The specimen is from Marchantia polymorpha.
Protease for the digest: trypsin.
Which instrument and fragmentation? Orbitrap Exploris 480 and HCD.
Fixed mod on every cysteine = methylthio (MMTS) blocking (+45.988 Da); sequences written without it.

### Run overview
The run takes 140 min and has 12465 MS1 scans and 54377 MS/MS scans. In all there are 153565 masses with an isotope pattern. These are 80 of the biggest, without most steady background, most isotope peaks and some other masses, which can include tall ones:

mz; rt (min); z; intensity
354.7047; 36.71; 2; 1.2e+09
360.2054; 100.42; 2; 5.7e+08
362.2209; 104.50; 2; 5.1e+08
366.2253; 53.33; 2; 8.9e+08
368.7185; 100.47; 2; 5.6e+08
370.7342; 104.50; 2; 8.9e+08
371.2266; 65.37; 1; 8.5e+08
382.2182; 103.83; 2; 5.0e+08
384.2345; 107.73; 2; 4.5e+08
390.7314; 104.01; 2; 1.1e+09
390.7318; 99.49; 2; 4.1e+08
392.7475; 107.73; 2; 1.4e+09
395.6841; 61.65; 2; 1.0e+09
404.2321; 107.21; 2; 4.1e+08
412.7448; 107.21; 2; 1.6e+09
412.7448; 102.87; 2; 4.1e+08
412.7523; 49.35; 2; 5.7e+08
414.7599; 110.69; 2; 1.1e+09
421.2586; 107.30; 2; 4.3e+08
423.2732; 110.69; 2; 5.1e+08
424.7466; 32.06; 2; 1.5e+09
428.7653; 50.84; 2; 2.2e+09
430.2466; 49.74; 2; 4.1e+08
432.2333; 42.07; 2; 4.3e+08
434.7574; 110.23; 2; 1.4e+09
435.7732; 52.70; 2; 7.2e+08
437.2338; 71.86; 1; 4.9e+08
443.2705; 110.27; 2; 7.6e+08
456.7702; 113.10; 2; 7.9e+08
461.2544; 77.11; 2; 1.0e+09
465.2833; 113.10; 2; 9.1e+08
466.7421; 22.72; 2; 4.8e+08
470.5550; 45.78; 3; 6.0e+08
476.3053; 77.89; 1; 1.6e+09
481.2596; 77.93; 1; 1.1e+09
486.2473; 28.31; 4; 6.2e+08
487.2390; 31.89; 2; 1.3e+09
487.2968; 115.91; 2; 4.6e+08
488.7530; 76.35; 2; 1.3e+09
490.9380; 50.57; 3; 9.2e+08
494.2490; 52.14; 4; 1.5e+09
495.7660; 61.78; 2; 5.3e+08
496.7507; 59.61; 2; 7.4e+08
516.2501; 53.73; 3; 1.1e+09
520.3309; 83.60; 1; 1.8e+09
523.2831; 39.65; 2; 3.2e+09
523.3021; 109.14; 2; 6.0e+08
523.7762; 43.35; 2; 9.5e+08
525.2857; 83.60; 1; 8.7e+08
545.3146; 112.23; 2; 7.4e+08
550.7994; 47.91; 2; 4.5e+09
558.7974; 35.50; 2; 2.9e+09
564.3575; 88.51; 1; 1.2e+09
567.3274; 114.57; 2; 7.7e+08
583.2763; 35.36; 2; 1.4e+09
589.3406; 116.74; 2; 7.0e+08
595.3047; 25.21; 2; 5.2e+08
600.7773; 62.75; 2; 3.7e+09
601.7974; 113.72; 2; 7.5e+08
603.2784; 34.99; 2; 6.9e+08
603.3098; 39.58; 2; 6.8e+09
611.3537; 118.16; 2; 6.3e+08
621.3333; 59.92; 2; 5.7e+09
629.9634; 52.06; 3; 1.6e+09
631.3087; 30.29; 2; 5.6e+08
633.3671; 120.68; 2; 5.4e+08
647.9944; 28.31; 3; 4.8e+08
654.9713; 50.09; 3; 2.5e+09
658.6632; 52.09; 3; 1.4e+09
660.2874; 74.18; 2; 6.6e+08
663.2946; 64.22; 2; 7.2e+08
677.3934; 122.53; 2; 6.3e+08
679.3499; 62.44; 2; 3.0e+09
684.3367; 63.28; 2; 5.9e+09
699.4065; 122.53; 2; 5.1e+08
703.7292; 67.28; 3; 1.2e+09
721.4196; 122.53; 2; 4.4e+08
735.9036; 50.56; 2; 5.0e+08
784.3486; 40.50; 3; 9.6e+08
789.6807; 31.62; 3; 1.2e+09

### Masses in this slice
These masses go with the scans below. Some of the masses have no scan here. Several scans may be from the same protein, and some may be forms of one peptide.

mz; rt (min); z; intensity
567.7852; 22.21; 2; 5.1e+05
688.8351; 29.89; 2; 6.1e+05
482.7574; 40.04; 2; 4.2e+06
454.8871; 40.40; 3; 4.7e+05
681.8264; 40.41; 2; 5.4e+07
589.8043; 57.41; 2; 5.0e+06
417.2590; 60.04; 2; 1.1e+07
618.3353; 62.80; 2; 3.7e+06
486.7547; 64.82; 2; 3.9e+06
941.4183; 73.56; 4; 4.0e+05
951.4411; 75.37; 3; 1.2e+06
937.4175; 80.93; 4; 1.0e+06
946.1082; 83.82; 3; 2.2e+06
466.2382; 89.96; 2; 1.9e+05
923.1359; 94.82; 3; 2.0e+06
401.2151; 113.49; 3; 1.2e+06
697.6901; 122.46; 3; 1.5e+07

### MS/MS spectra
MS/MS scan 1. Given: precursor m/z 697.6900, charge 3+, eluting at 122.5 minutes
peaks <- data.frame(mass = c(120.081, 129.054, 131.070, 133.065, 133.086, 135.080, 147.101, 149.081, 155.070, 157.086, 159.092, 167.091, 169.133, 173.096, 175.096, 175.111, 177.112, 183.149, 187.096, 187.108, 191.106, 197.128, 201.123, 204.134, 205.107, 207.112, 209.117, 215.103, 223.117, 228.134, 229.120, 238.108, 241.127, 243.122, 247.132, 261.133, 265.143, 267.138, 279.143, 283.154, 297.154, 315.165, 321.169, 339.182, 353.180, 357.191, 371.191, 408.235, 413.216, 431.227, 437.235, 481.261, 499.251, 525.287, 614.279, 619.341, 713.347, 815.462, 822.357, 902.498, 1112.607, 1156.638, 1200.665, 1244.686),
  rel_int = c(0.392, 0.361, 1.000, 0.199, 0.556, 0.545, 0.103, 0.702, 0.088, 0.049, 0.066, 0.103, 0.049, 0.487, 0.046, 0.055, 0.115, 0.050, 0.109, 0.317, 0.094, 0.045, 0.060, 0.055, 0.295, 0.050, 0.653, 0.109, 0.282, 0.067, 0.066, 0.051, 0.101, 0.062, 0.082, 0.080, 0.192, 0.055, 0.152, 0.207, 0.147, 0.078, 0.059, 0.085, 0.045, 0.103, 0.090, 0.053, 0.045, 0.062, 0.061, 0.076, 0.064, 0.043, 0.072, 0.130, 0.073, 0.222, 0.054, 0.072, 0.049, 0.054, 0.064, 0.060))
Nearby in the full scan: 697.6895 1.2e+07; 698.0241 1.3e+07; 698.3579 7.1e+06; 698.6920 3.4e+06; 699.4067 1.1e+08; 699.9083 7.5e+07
Assignments: 204.134: y2, 619.341: y6, 815.462: y8, 408.235: y8^2, 902.498: y9, 525.287: y10^2, 215.103: b2, 614.279: b7, 713.347: b8, 187.108: a2, 120.081: F immonium
Candidate: DVGDVGAVLSEFSPVSSQIGK [90%]
From: Uncharacterized protein (AXG93_163s1270, A0A176VCA7)

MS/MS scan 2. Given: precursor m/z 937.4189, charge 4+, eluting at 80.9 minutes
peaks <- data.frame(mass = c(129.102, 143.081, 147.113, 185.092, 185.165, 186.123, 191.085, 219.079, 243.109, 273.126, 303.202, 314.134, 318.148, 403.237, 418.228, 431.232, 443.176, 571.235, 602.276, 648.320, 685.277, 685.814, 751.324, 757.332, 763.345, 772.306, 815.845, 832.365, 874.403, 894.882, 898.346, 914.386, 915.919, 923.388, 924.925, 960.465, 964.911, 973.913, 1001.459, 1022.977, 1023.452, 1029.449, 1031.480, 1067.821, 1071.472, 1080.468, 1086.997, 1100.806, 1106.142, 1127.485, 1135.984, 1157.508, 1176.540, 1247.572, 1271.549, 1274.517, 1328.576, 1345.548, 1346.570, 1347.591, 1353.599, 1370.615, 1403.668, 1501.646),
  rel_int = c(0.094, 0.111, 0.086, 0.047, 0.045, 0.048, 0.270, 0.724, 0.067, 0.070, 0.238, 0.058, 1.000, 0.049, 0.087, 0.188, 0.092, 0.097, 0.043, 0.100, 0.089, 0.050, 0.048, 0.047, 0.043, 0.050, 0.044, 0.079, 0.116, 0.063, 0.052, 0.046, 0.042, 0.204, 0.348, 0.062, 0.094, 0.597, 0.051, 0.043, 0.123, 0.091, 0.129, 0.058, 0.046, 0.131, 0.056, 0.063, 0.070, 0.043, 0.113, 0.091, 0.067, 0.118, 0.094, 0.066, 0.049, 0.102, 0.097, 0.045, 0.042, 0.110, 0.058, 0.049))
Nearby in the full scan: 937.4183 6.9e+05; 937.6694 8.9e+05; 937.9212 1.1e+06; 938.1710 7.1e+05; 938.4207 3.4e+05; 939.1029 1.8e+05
Assignments: 147.113: y1, 303.202: y3, 418.228: y4, 648.320: y6, 763.345: y7, 1274.517: y11, 1345.548: y12, 1501.646: y14, 751.324: y14^2, 815.845: y15^2, 894.882: y17^2, 923.388: y18^2, 973.913: y19^2, 1023.452: y20^2, 1080.468: y21^2, 1106.142: y32^3, 219.079: b2, 318.148: b3, 431.232: b4, 1001.459: b9, 129.102: y1-H2O, 832.365: y8-H3PO4, 960.465: y9-H3PO4, 1176.540: y11-H3PO4, 1247.572: y12-H3PO4, 1403.668: y14-H3PO4, 874.403: y18-H3PO4^2, 914.386: y18-H2O^2, 924.925: y19-H3PO4^2, 964.911: y19-H2O^2, 1031.480: y21-H3PO4^2, 1071.472: y21-H2O^2, 1135.984: y22-NH3^2, 1271.549: b12-H2O, 1328.576: b13-H2O, 191.085: a2, 403.237: a4, 185.092: int(PS), 243.109: int(QN), 314.134: int(PSE), 443.176: int(PSEE), 571.235: int(PSEEQ), 685.277: int(PSEEQN)
Candidate: SMVLPSEEQNSSGLQNVTGGTEGVASEKS[+79.9663]DTEDGVK [95%]
From: Uncharacterized protein (AXG93_163s1270, A0A176VCA7)

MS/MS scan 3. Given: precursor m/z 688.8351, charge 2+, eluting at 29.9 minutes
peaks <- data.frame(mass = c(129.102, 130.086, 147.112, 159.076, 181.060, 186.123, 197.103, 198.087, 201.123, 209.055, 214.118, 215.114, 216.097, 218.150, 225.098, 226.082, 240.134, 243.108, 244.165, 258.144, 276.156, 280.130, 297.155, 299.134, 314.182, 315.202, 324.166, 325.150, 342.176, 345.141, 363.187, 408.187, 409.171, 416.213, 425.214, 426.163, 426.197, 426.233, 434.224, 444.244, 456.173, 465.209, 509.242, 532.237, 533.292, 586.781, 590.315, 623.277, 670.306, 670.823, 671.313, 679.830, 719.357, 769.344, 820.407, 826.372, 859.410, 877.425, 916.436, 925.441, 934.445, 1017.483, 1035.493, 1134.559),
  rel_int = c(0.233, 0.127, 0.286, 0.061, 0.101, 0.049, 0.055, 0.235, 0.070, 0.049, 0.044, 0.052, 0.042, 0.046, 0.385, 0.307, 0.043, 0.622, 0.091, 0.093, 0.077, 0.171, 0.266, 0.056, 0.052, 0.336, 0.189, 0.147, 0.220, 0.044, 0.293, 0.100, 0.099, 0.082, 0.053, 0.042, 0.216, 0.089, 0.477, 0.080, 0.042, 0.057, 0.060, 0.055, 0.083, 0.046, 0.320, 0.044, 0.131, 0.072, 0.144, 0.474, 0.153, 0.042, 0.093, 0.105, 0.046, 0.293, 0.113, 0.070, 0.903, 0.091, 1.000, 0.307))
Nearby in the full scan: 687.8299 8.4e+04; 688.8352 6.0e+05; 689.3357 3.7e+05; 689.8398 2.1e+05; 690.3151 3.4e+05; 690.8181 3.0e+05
Assignments: 147.112: y1, 276.156: y2, 363.187: y3, 434.224: y4, 533.292: y5, 590.315: y6, 719.357: y7, 820.407: y8, 877.425: y9, 934.445: y10, 1035.493: y11, 1134.559: y12, 243.108: b2, 342.176: b3, 129.102: y1-H2O, 130.086: y1-NH3, 258.144: y2-H2O, 416.213: y4-H2O, 859.410: y9-H2O, 916.436: y10-H2O, 1017.483: y11-H2O, 509.242: y11-H2O^2, 225.098: b2-H2O, 226.082: b2-NH3, 324.166: b3-H2O, 325.150: b3-NH3, 425.214: b4-H2O, 426.197: b4-NH3, 769.344: b8-H2O, 826.372: b9-H2O, 925.441: b10-H2O, 215.114: a2, 314.182: a3, 679.830: parent-H2O^2, 159.076: int(TG), 186.123: int(NV-CO), 198.087: int(TGG-H2O), 201.123: int(VT), 214.118: int(NV), 216.097: int(TGG), 345.141: int(GGTE)
Candidate: QNVTGGTEGVASEK [99%]
From: Uncharacterized protein (AXG93_163s1270, A0A176VCA7)

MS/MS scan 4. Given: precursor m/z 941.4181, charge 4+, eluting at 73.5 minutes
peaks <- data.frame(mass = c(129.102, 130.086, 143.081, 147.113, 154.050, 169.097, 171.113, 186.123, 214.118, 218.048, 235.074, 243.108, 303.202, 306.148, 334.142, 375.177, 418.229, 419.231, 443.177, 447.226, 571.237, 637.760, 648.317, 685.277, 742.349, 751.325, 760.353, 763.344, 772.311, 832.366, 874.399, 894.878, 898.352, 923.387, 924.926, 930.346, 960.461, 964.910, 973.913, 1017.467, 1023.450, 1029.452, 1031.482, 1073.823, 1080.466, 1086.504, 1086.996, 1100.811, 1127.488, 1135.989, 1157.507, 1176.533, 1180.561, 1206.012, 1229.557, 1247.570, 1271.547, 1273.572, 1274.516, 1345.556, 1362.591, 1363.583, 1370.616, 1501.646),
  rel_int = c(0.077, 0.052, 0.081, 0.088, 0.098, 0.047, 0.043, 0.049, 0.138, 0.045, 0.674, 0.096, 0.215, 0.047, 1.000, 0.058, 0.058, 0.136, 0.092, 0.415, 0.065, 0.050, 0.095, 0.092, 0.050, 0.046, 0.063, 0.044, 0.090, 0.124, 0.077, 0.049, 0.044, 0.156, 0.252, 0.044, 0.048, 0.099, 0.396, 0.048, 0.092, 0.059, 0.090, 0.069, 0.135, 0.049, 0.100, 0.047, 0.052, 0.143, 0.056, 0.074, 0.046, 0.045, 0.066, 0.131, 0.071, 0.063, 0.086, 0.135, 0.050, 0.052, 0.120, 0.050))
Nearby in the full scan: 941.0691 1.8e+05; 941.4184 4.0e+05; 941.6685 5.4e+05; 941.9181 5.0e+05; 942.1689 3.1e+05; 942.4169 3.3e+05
Compared with scan 2, the neutral mass is about 16.00 Da heavier. Shared peaks include scan 2's y12, y14, y14^2, y17^2, y18^2, y19^2, y20^2 and y21^2. Shifted by that mass: that scan's b2 to 235.074, b3 to 334.142, b4 to 447.226, b9 to 1017.467.
Assignments: 147.113: y1, 303.202: y3, 418.229: y4, 648.317: y6, 763.344: y7, 930.346: y8, 1274.516: y11, 637.760: y11^2, 1345.556: y12, 1501.646: y14, 751.325: y14^2, 894.878: y17^2, 923.387: y18^2, 973.913: y19^2, 1023.450: y20^2, 1080.466: y21^2, 1229.557: y24^2, 235.074: b2, 334.142: b3, 447.226: b4, 760.353: b7, 1017.467: b9, 1362.591: b13, 129.102: y1-H2O, 130.086: y1-NH3, 832.366: y8-H3PO4, 960.461: y9-H3PO4, 1176.533: y11-H3PO4, 1247.570: y12-H3PO4, 874.399: y18-H3PO4^2, 924.926: y19-H3PO4^2, 964.910: y19-H2O^2, 1031.482: y21-H3PO4^2, 1135.989: y22-NH3^2, 1180.561: y24-H3PO4^2, 742.349: b7-H2O, 306.148: a3, 419.231: a4, 171.113: int(GL), 186.123: int(NV-CO), 214.118: int(NV), 243.108: int(QN), 443.177: int(PSEE), 571.237: int(PSEEQ), 685.277: int(PSEEQN), 1363.583: b13 isotope
Candidate: SM[+15.9949]VLPSEEQNSSGLQNVTGGTEGVASEKS[+79.9663]DTEDGVK [98%]
From: Uncharacterized protein (AXG93_163s1270, A0A176VCA7)

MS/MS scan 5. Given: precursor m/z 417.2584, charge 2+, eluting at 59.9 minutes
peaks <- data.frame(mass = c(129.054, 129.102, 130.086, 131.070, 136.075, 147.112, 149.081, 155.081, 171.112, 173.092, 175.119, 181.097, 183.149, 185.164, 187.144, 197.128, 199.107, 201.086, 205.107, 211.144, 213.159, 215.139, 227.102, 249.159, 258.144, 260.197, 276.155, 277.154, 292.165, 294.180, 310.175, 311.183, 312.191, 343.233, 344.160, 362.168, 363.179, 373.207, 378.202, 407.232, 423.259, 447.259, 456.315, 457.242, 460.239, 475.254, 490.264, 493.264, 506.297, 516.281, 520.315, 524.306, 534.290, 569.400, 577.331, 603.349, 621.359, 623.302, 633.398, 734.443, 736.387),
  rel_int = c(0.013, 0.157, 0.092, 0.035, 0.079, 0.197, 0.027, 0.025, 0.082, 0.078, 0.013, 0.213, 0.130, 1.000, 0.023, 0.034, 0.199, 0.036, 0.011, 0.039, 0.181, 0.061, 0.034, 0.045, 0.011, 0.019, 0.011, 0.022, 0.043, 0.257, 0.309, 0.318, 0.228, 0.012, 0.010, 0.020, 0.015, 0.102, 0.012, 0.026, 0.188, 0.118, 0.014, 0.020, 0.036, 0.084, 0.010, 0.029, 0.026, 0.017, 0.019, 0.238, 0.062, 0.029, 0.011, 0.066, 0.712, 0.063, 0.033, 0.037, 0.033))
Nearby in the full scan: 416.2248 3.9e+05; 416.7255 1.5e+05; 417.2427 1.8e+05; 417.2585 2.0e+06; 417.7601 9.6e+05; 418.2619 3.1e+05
Assignments: 147.112: y1, 310.175: y2, 423.259: y3, 524.306: y4, 621.359: y5, 311.183: y5^2, 734.443: y6, 213.159: b2, 129.102: y1-H2O, 130.086: y1-NH3, 292.165: y2-H2O, 506.297: y4-H2O, 603.349: y5-H2O, 185.164: a2, 171.112: int(PT-CO), 181.097: int(PT-H2O), 183.149: int(LP-CO), 187.144: int(TL-CO), 197.128: int(TL-H2O), 199.107: int(PT), 211.144: int(LP), 215.139: int(TL), 249.159: int(LY-CO), 277.154: int(LY), 294.180: int(LPT-H2O), 312.191: int(LPT), 378.202: int(TLY), 475.254: int(PTLY), 136.075: Y immonium
Candidate: VLPTLYK [99%]
From: Uncharacterized protein (AXG93_163s1270, A0A176VCA7)

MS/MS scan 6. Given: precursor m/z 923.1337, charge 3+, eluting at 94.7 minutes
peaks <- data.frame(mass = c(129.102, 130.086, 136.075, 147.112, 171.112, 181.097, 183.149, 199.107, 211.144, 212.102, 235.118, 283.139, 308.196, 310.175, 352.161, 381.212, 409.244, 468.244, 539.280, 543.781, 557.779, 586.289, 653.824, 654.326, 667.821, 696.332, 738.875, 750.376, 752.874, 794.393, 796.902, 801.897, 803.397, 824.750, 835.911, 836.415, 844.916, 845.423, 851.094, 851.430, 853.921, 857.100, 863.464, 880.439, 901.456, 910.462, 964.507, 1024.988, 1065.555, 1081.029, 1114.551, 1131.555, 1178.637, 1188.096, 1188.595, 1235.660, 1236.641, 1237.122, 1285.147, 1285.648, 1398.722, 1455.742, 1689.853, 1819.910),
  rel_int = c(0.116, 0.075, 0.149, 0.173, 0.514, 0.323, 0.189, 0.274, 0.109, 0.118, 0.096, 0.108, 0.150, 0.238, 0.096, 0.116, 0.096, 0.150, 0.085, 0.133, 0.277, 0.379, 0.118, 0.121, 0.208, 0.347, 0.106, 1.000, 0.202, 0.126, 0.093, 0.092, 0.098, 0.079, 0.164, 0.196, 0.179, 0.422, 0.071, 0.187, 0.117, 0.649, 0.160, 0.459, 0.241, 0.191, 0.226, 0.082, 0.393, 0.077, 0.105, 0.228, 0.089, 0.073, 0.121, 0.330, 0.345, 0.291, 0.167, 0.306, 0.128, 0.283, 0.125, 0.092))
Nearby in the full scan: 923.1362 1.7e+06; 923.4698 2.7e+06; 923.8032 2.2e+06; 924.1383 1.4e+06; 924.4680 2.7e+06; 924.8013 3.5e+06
Assignments: 147.112: y1, 310.175: y2, 381.212: y3, 468.244: y4, 539.280: y5, 750.376: y7, 863.464: y8, 964.507: y9, 1065.555: y10, 1178.637: y11, 1235.660: y12, 1398.722: y13, 1455.742: y14, 796.902: y15^2, 1689.853: y16, 845.423: y16^2, 1081.029: y20^2, 1131.555: y21^2, 1188.096: y22^2, 824.750: y23^3, 1285.147: y24^2, 857.100: y24^3, 199.107: b2, 129.102: y1-H2O, 130.086: y1-NH3, 181.097: b2-H2O, 171.112: a2, 183.149: int(PI-CO), 211.144: int(PI), 212.102: int(PN), 235.118: int(PH), 283.139: int(PNA), 308.196: int(PPI), 409.244: int(TPPI), 136.075: Y immonium, 1188.595: y22^2 isotope, 1285.648: y24^2 isotope
Candidate: PTPPITLNDEPHGYGLTTLPNASAYK [99%]
From: Uncharacterized protein (AXG93_163s1270, A0A176VCA7)

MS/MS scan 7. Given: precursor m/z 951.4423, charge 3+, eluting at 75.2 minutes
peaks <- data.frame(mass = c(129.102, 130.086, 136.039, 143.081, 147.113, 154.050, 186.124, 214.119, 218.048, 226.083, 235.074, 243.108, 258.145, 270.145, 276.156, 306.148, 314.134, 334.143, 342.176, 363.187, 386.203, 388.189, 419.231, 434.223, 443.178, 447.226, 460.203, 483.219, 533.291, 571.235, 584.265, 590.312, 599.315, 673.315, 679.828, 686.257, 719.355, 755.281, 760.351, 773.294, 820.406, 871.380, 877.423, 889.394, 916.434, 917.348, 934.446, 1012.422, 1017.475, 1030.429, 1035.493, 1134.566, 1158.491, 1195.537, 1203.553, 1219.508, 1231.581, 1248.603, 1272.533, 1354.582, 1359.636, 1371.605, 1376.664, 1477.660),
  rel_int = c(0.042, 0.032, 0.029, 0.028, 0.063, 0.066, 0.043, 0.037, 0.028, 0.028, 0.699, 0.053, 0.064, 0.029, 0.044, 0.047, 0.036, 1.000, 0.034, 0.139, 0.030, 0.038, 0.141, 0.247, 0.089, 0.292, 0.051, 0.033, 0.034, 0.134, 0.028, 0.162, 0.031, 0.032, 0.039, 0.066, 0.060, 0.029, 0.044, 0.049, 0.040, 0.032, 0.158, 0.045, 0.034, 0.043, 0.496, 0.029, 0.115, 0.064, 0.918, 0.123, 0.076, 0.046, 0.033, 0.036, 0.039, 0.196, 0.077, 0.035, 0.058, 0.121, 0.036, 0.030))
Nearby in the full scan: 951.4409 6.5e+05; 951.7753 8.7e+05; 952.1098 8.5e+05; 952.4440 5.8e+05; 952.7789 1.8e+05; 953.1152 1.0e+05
Relative to scan 4, this peptide measures about 910.34 Da lighter. Shared peaks include scan 4's b2, b3, b4, b7 and y1.
Assignments: 147.113: y1, 276.156: y2, 363.187: y3, 434.223: y4, 533.291: y5, 590.312: y6, 719.355: y7, 820.406: y8, 877.423: y9, 934.446: y10, 1035.493: y11, 1134.566: y12, 1248.603: y13, 1376.664: y14, 1203.553: y24^2, 235.074: b2, 334.143: b3, 447.226: b4, 760.351: b7, 889.394: b8, 1219.508: b11, 129.102: y1-H2O, 130.086: y1-NH3, 258.145: y2-H2O, 916.434: y10-H2O, 1231.581: y13-NH3, 1359.636: y14-NH3, 679.828: y14-H2O^2, 270.145: b3-CH4SO, 871.380: b8-H2O, 306.148: a3, 419.231: a4, 186.124: int(NV-CO), 214.119: int(NV), 243.108: int(QN), 314.134: int(PSE), 342.176: int(QNV), 386.203: int(SGLQ), 443.178: int(PSEE), 571.235: int(PSEEQ), 686.257: int(PSEEQN[+0.9840])
Candidate: SM[+15.9949]VLPSEEQN[+0.9840]SSGLQNVTGGTEGVASEK [75%] or SM[+15.9949]VLPSEEQ[+0.9840]NSSGLQNVTGGTEGVASEK [15%]
Too few site-determining ions to place the modification firmly.
From: Uncharacterized protein (AXG93_163s1270, A0A176VCA7)

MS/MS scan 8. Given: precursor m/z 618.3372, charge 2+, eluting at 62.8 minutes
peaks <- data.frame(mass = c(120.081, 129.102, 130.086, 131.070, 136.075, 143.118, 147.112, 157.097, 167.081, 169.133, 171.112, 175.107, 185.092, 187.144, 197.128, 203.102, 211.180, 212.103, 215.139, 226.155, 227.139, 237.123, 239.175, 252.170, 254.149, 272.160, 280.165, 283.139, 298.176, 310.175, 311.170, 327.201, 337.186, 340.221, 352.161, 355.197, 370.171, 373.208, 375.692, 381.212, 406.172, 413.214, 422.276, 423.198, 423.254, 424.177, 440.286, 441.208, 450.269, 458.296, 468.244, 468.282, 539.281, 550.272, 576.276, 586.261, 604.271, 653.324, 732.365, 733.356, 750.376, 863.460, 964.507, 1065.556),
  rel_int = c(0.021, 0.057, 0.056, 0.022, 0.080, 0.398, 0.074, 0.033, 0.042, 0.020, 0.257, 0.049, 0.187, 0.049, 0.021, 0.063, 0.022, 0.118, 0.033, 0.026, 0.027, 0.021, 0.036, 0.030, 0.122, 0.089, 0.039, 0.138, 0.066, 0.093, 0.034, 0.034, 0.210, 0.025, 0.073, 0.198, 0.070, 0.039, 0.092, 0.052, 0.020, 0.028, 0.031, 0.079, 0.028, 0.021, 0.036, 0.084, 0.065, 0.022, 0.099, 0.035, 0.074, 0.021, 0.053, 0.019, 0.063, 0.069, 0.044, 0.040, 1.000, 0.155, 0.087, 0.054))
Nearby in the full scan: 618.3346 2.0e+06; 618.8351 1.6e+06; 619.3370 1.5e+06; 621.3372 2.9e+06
Compared with scan 6, this peptide measures about 1531.72 Da lighter. Shared peaks include that scan's y2, y3, y4, y5, y7, y8, y9 and y10.
Assignments: 147.112: y1, 310.175: y2, 381.212: y3, 468.244: y4, 539.281: y5, 653.324: y6, 750.376: y7, 375.692: y7^2, 863.460: y8, 964.507: y9, 1065.556: y10, 171.112: b2, 272.160: b3, 373.208: b4, 129.102: y1-H2O, 130.086: y1-NH3, 732.365: y7-H2O, 733.356: y7-NH3, 254.149: b3-H2O, 355.197: b4-H2O, 468.282: b5-H2O, 143.118: a2, 175.107: int(TT-CO), 185.092: int(TT-H2O), 187.144: int(LT-CO), 197.128: int(LT-H2O), 203.102: int(TT), 212.103: int(PN), 215.139: int(LT), 283.139: int(PNA), 370.171: int(PNAS), 441.208: int(PNASA), 604.271: int(PNASAY), 136.075: Y immonium
Candidate: GLTTLPNASAYK [90%]
From: Uncharacterized protein (AXG93_163s1270, A0A176VCA7)

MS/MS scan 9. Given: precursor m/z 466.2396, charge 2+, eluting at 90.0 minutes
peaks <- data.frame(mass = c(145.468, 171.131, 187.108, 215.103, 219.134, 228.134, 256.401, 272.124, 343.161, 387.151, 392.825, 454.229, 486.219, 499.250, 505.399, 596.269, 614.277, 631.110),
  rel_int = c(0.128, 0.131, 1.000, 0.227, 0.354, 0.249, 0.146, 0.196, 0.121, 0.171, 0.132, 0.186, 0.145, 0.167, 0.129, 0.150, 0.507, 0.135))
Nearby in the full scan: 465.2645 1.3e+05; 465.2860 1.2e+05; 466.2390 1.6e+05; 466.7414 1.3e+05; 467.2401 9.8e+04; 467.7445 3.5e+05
Assignments: 219.134: y2, 215.103: b2, 272.124: b3, 387.151: b4, 486.219: b5, 614.277: b7, 596.269: b7-H2O, 187.108: a2, 228.134: int(VGA), 343.161: int(DVGA)
Candidate: DVGDVGAVLS [99%]
From: Uncharacterized protein (AXG93_163s1270, A0A176VCA7)

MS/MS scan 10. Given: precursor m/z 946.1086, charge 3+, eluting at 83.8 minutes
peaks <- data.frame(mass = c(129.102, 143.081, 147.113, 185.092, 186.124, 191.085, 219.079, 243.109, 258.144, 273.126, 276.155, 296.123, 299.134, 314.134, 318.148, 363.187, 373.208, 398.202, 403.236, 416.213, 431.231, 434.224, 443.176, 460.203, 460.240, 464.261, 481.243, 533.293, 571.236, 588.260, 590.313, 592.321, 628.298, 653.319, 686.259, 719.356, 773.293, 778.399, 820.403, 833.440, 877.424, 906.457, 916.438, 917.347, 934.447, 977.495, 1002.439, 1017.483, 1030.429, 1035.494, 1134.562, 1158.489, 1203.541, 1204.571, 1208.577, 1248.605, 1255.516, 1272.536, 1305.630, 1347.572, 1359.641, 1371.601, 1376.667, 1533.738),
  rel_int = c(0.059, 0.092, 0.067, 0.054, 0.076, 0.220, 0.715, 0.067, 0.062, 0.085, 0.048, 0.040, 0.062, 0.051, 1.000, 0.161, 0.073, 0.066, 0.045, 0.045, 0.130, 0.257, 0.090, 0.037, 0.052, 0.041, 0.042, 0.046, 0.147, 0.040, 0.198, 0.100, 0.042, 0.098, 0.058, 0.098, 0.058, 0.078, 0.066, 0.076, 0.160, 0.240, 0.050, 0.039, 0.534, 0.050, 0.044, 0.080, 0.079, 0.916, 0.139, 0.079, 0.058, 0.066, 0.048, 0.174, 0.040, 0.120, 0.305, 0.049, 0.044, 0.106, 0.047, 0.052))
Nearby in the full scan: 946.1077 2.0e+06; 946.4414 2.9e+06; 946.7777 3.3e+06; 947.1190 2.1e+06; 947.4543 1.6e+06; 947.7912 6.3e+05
Against scan 3, the neutral mass is about 1459.65 Da heavier. Recurring here: scan 3's y5, y6, y7, y8, y9, y10, y11 and y12.
Assignments: 147.113: y1, 276.155: y2, 363.187: y3, 434.224: y4, 533.293: y5, 590.313: y6, 719.356: y7, 820.403: y8, 877.424: y9, 934.447: y10, 1035.494: y11, 1134.562: y12, 1248.605: y13, 1376.667: y14, 219.079: b2, 318.148: b3, 431.231: b4, 1002.439: b9, 1347.572: b13, 129.102: y1-H2O, 258.144: y2-H2O, 416.213: y4-H2O, 916.438: y10-H2O, 1017.483: y11-H2O, 1359.641: y14-NH3, 1272.536: b12-H2O, 191.085: a2, 403.236: a4, 185.092: int(PS), 243.109: int(QN), 296.123: int(PSE-H2O), 314.134: int(PSE), 443.176: int(PSEE), 686.259: int(PSEEQ[+0.9840]N)
Candidate: SMVLPSEEQ[+0.9840]NSSGLQNVTGGTEGVASEK [60%] or SMVLPSEEQN[+0.9840]SSGLQNVTGGTEGVASEK [30%]
Too few site-determining ions to place the modification firmly.
From: Uncharacterized protein (AXG93_163s1270, A0A176VCA7)

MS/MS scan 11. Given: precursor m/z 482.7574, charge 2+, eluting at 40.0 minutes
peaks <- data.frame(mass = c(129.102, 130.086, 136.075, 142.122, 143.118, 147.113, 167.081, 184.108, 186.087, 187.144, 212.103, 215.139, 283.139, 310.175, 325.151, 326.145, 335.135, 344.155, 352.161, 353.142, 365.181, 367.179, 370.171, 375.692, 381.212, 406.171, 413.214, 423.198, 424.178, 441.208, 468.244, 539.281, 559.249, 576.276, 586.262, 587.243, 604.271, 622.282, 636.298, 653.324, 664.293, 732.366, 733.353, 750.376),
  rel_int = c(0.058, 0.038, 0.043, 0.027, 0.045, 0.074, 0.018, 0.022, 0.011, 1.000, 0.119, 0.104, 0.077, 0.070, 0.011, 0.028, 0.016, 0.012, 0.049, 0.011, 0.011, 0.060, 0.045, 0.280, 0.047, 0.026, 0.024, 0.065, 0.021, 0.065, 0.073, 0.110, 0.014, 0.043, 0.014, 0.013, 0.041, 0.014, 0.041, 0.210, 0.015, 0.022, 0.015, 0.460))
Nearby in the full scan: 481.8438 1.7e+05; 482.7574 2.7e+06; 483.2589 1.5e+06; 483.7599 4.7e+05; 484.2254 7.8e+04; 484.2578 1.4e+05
Against scan 8, this peptide measures about 271.16 Da lighter. Shared peaks include that scan's y1, y2, y3, y4, y5, y6, y7 and y7^2.
Assignments: 147.113: y1, 310.175: y2, 381.212: y3, 468.244: y4, 539.281: y5, 653.324: y6, 750.376: y7, 375.692: y7^2, 215.139: b2, 129.102: y1-H2O, 130.086: y1-NH3, 636.298: y6-NH3, 732.366: y7-H2O, 733.353: y7-NH3, 367.179: y7-NH3^2, 187.144: a2, 184.108: int(PN-CO), 186.087: int(NA), 212.103: int(PN), 283.139: int(PNA), 344.155: int(NASA), 370.171: int(PNAS), 441.208: int(PNASA), 604.271: int(PNASAY), 136.075: Y immonium
Candidate: TLPNASAYK [99%]
From: Uncharacterized protein (AXG93_163s1270, A0A176VCA7)

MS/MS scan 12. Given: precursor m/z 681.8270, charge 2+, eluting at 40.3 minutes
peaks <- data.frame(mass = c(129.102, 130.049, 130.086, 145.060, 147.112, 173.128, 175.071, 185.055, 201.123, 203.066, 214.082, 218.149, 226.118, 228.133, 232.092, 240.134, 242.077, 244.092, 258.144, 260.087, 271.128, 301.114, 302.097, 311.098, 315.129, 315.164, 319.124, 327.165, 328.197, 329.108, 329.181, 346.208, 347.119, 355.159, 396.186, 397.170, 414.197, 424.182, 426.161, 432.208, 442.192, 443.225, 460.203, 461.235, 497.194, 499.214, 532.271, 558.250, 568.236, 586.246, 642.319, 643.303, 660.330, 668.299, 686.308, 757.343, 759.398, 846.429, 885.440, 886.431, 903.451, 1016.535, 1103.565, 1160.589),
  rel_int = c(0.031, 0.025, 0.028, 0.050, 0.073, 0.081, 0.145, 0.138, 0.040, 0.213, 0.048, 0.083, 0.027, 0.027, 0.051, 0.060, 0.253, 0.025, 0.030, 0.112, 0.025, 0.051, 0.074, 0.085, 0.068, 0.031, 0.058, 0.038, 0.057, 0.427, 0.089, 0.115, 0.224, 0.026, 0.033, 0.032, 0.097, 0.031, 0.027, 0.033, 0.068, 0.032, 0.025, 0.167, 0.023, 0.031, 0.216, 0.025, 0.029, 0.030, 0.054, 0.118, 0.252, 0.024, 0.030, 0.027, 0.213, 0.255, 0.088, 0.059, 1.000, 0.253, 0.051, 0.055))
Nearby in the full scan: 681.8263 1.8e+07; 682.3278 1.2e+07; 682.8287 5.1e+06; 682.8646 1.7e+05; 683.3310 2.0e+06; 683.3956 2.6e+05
Assignments: 147.112: y1, 218.149: y2, 346.208: y3, 461.235: y4, 532.271: y5, 660.330: y6, 759.398: y7, 846.429: y8, 903.451: y9, 1016.535: y10, 1103.565: y11, 1160.589: y12, 203.066: b2, 260.087: b3, 347.119: b4, 460.203: b5, 129.102: y1-H2O, 130.086: y1-NH3, 201.123: y2-NH3, 328.197: y3-H2O, 329.181: y3-NH3, 443.225: y4-H2O, 642.319: y6-H2O, 643.303: y6-NH3, 885.440: y9-H2O, 886.431: y9-NH3, 185.055: b2-H2O, 242.077: b3-H2O, 329.108: b4-H2O, 442.192: b5-H2O, 499.214: b6-H2O, 586.246: b7-H2O, 175.071: a2, 232.092: a3, 319.124: a4, 432.208: a5, 145.060: int(SG), 228.133: int(VQ), 240.134: int(GSL-H2O), 244.092: int(DQ), 258.144: int(GSL), 315.129: int(QAD), 315.164: int(SVQ), 414.197: int(VQAD)
Candidate: DSGSLGSVQADQAK [99%]
From: Uncharacterized protein (AXG93_163s1270, A0A176VCA7)

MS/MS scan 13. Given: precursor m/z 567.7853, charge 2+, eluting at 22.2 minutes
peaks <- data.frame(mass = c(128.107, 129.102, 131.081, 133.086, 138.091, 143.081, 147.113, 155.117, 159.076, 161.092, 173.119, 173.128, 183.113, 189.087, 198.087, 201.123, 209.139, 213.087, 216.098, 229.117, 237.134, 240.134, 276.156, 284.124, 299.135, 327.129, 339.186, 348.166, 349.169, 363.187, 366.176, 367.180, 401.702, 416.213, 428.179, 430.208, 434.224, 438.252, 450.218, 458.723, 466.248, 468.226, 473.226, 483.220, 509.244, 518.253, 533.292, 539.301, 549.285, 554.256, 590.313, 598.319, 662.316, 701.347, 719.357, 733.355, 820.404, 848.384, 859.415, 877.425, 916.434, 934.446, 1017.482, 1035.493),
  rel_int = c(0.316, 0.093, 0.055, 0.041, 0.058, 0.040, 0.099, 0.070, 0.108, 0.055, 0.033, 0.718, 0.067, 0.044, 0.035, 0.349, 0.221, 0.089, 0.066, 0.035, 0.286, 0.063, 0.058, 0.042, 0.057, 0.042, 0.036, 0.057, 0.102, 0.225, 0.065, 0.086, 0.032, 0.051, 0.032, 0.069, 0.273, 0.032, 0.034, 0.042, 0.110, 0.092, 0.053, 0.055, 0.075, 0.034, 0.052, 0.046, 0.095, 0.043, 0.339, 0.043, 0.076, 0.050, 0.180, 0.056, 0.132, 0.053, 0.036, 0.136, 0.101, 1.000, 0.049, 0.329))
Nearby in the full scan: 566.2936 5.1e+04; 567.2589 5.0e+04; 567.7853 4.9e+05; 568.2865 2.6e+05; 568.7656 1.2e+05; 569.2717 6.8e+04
Relative to scan 3, the neutral mass is about 242.10 Da lighter. The peaks in common include scan 3's y4, y5, y6, y7, y8, y9, y10 and y11.
Assignments: 147.113: y1, 276.156: y2, 363.187: y3, 434.224: y4, 533.292: y5, 590.313: y6, 719.357: y7, 820.404: y8, 877.425: y9, 934.446: y10, 1035.493: y11, 518.253: y11^2, 201.123: b2, 416.213: b5, 701.347: b8, 859.415: b10, 129.102: y1-H2O, 401.702: y8-H2O^2, 430.208: y9-H2O^2, 916.434: y10-H2O, 458.723: y10-H2O^2, 1017.482: y11-H2O, 509.244: y11-H2O^2, 183.113: b2-H2O, 240.134: b3-H2O, 173.128: a2, 131.081: int(TG-CO), 159.076: int(TG), 198.087: int(TGG-H2O), 216.098: int(TGG)
Candidate: VTGGTEGVASEK [99%]
From: Uncharacterized protein (AXG93_163s1270, A0A176VCA7)

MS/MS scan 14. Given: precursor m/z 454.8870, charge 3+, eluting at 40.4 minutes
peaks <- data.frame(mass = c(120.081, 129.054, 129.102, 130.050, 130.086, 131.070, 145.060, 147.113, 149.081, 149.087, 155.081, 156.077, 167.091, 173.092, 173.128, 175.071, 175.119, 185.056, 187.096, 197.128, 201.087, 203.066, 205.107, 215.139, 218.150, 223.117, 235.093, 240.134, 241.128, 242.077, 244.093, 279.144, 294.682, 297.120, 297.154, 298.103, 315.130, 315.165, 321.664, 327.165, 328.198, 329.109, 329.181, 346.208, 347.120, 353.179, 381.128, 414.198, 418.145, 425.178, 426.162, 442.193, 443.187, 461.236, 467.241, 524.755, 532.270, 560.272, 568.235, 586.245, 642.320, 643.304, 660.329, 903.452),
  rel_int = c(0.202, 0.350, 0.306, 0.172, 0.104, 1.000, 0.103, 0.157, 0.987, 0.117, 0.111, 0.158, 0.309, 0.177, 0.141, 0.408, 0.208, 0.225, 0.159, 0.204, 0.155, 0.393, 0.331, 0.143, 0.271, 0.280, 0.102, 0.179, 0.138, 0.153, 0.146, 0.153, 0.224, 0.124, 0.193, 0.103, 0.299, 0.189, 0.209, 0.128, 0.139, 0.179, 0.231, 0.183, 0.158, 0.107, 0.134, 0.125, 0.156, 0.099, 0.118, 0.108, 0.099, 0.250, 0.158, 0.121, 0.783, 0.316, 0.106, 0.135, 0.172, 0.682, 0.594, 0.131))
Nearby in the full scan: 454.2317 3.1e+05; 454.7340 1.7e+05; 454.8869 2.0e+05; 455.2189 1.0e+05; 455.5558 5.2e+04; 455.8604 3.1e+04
Same neutral mass as scan 12, in a different charge state and at about the same time. Recurring here: scan 12's b4, y1, y2, y3, y4, y5, y6 and y9.
Assignments: 147.113: y1, 218.150: y2, 346.208: y3, 461.236: y4, 532.270: y5, 660.329: y6, 903.452: y9, 203.066: b2, 347.120: b4, 129.102: y1-H2O, 130.086: y1-NH3, 328.198: y3-H2O, 329.181: y3-NH3, 642.320: y6-H2O, 643.304: y6-NH3, 321.664: y6-H2O^2, 185.056: b2-H2O, 242.077: b3-H2O, 329.109: b4-H2O, 442.193: b5-H2O, 586.245: b7-H2O, 175.071: a2, 297.154: int(SVQ-H2O), 315.130: int(QAD), 315.165: int(SVQ), 414.198: int(VQAD), 443.187: int(QADQ)
Candidate: DSGSLGSVQADQAK [99%]
From: Uncharacterized protein (AXG93_163s1270, A0A176VCA7)

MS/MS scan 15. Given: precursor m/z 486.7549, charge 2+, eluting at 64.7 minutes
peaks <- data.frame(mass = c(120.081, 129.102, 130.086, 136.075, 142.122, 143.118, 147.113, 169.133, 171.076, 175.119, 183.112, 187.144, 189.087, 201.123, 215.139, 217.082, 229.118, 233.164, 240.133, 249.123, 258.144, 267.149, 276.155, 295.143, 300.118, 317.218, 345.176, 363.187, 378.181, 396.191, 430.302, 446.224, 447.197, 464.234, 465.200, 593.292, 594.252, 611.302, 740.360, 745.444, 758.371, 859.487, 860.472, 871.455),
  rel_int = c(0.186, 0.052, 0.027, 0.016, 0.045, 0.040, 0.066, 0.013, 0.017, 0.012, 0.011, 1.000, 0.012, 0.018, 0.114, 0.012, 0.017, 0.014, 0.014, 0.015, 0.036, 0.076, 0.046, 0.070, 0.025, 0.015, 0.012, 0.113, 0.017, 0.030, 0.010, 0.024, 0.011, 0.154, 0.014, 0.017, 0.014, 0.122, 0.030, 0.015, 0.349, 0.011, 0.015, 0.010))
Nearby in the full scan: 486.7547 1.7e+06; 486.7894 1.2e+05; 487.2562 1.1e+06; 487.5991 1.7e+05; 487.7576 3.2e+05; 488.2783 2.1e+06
Assignments: 147.113: y1, 276.155: y2, 363.187: y3, 464.234: y4, 611.302: y5, 758.371: y6, 871.455: y7, 215.139: b2, 129.102: y1-H2O, 130.086: y1-NH3, 258.144: y2-H2O, 345.176: y3-H2O, 446.224: y4-H2O, 593.292: y5-H2O, 740.360: y6-H2O, 187.144: a2, 171.076: int(TS-H2O), 189.087: int(TS), 217.082: int(SE), 249.123: int(FT), 267.149: int(FF-CO), 295.143: int(FF), 378.181: int(FFT-H2O), 396.191: int(FFT), 465.200: int(FTSE), 120.081: F immonium
Candidate: TIFFTSEK [99%]
From: Uncharacterized protein (AXG93_163s1270, A0A176VCA7)

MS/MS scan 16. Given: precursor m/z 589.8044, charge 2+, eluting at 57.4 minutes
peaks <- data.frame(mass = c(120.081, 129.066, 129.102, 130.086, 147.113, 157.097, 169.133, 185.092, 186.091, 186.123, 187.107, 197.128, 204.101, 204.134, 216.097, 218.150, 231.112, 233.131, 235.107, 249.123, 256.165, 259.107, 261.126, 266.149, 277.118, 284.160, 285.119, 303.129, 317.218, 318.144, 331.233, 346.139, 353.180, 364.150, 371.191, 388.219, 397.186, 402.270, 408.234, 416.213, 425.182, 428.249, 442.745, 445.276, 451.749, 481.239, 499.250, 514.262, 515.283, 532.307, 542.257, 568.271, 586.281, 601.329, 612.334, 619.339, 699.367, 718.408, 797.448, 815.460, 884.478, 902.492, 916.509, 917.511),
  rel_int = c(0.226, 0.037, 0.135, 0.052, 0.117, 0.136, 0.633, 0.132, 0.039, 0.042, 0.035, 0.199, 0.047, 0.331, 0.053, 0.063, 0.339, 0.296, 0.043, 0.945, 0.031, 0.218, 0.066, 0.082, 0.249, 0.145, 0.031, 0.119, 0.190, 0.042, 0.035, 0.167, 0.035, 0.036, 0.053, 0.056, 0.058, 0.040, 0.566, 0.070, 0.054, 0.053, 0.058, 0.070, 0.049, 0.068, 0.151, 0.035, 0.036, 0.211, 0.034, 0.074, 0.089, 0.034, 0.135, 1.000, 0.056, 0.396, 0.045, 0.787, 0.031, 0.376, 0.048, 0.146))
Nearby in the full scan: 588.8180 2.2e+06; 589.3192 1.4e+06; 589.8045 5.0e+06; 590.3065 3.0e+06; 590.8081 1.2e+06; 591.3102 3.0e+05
Against scan 1, this peptide measures about 912.45 Da lighter. Shared peaks include scan 1's y2, y6, y8, y8^2 and y9.
Assignments: 147.113: y1, 204.134: y2, 317.218: y3, 445.276: y4, 532.307: y5, 619.339: y6, 718.408: y7, 815.460: y8, 408.234: y8^2, 902.492: y9, 451.749: y9^2, 277.118: b2, 364.150: b3, 129.102: y1-H2O, 130.086: y1-NH3, 186.123: y2-H2O, 187.107: y2-NH3, 428.249: y4-NH3, 515.283: y5-NH3, 601.329: y6-H2O, 797.448: y8-H2O, 884.478: y9-H2O, 442.745: y9-H2O^2, 259.107: b2-H2O, 346.139: b3-H2O, 542.257: b5-H2O, 249.123: a2, 157.097: int(SP-CO), 169.133: int(PV-CO), 185.092: int(SP), 197.128: int(PV), 216.097: int(SQ), 235.107: int(FS), 266.149: int(SPV-H2O), 284.160: int(SPV), 285.119: int(SSQ-H2O), 303.129: int(SSQ), 371.191: int(SPVS), 416.213: int(SSQI), 499.250: int(PVSSQ), 612.334: int(PVSSQI), 120.081: F immonium
Candidate: EFSPVSSQIGK [99%]
From: Uncharacterized protein (AXG93_163s1270, A0A176VCA7)

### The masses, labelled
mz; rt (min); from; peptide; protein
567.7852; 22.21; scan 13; VTGGTEGVASEK; Uncharacterized protein (A0A176VCA7)
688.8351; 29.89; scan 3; QNVTGGTEGVASEK; Uncharacterized protein (A0A176VCA7)
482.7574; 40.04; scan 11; TLPNASAYK; Uncharacterized protein (A0A176VCA7)
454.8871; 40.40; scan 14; DSGSLGSVQADQAK; Uncharacterized protein (A0A176VCA7)
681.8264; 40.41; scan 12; DSGSLGSVQADQAK; Uncharacterized protein (A0A176VCA7)
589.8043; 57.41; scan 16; EFSPVSSQIGK; Uncharacterized protein (A0A176VCA7)
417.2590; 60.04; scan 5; VLPTLYK; Uncharacterized protein (A0A176VCA7)
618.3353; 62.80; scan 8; GLTTLPNASAYK; Uncharacterized protein (A0A176VCA7)
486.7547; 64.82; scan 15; TIFFTSEK; Uncharacterized protein (A0A176VCA7)
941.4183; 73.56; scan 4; SM[+15.9949]VLPSEEQNSSGLQNVTGGTEGVASEKS[+79.9663]DTEDGVK; Uncharacterized protein (A0A176VCA7)
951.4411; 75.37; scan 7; SM[+15.9949]VLPSEEQN[+0.9840]SSGLQNVTGGTEGVASEK (site uncertain); Uncharacterized protein (A0A176VCA7)
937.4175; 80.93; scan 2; SMVLPSEEQNSSGLQNVTGGTEGVASEKS[+79.9663]DTEDGVK; Uncharacterized protein (A0A176VCA7)
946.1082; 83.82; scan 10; SMVLPSEEQ[+0.9840]NSSGLQNVTGGTEGVASEK (site uncertain); Uncharacterized protein (A0A176VCA7)
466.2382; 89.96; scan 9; DVGDVGAVLS; Uncharacterized protein (A0A176VCA7)
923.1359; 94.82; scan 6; PTPPITLNDEPHGYGLTTLPNASAYK; Uncharacterized protein (A0A176VCA7)
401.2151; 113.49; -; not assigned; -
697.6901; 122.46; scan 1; DVGDVGAVLSEFSPVSSQIGK; Uncharacterized protein (A0A176VCA7)

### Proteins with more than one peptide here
- Scans 1, 2, 3, 4, 5, 6, 7, 8, 9, 10, 11, 12, 13, 14, 15 and 16: 13 peptides of Uncharacterized protein (AXG93_163s1270, A0A176VCA7). These scans cover residues 936-949, 951-965, 967-992, 996-1016 and 1034-1069 of its 1384 residues.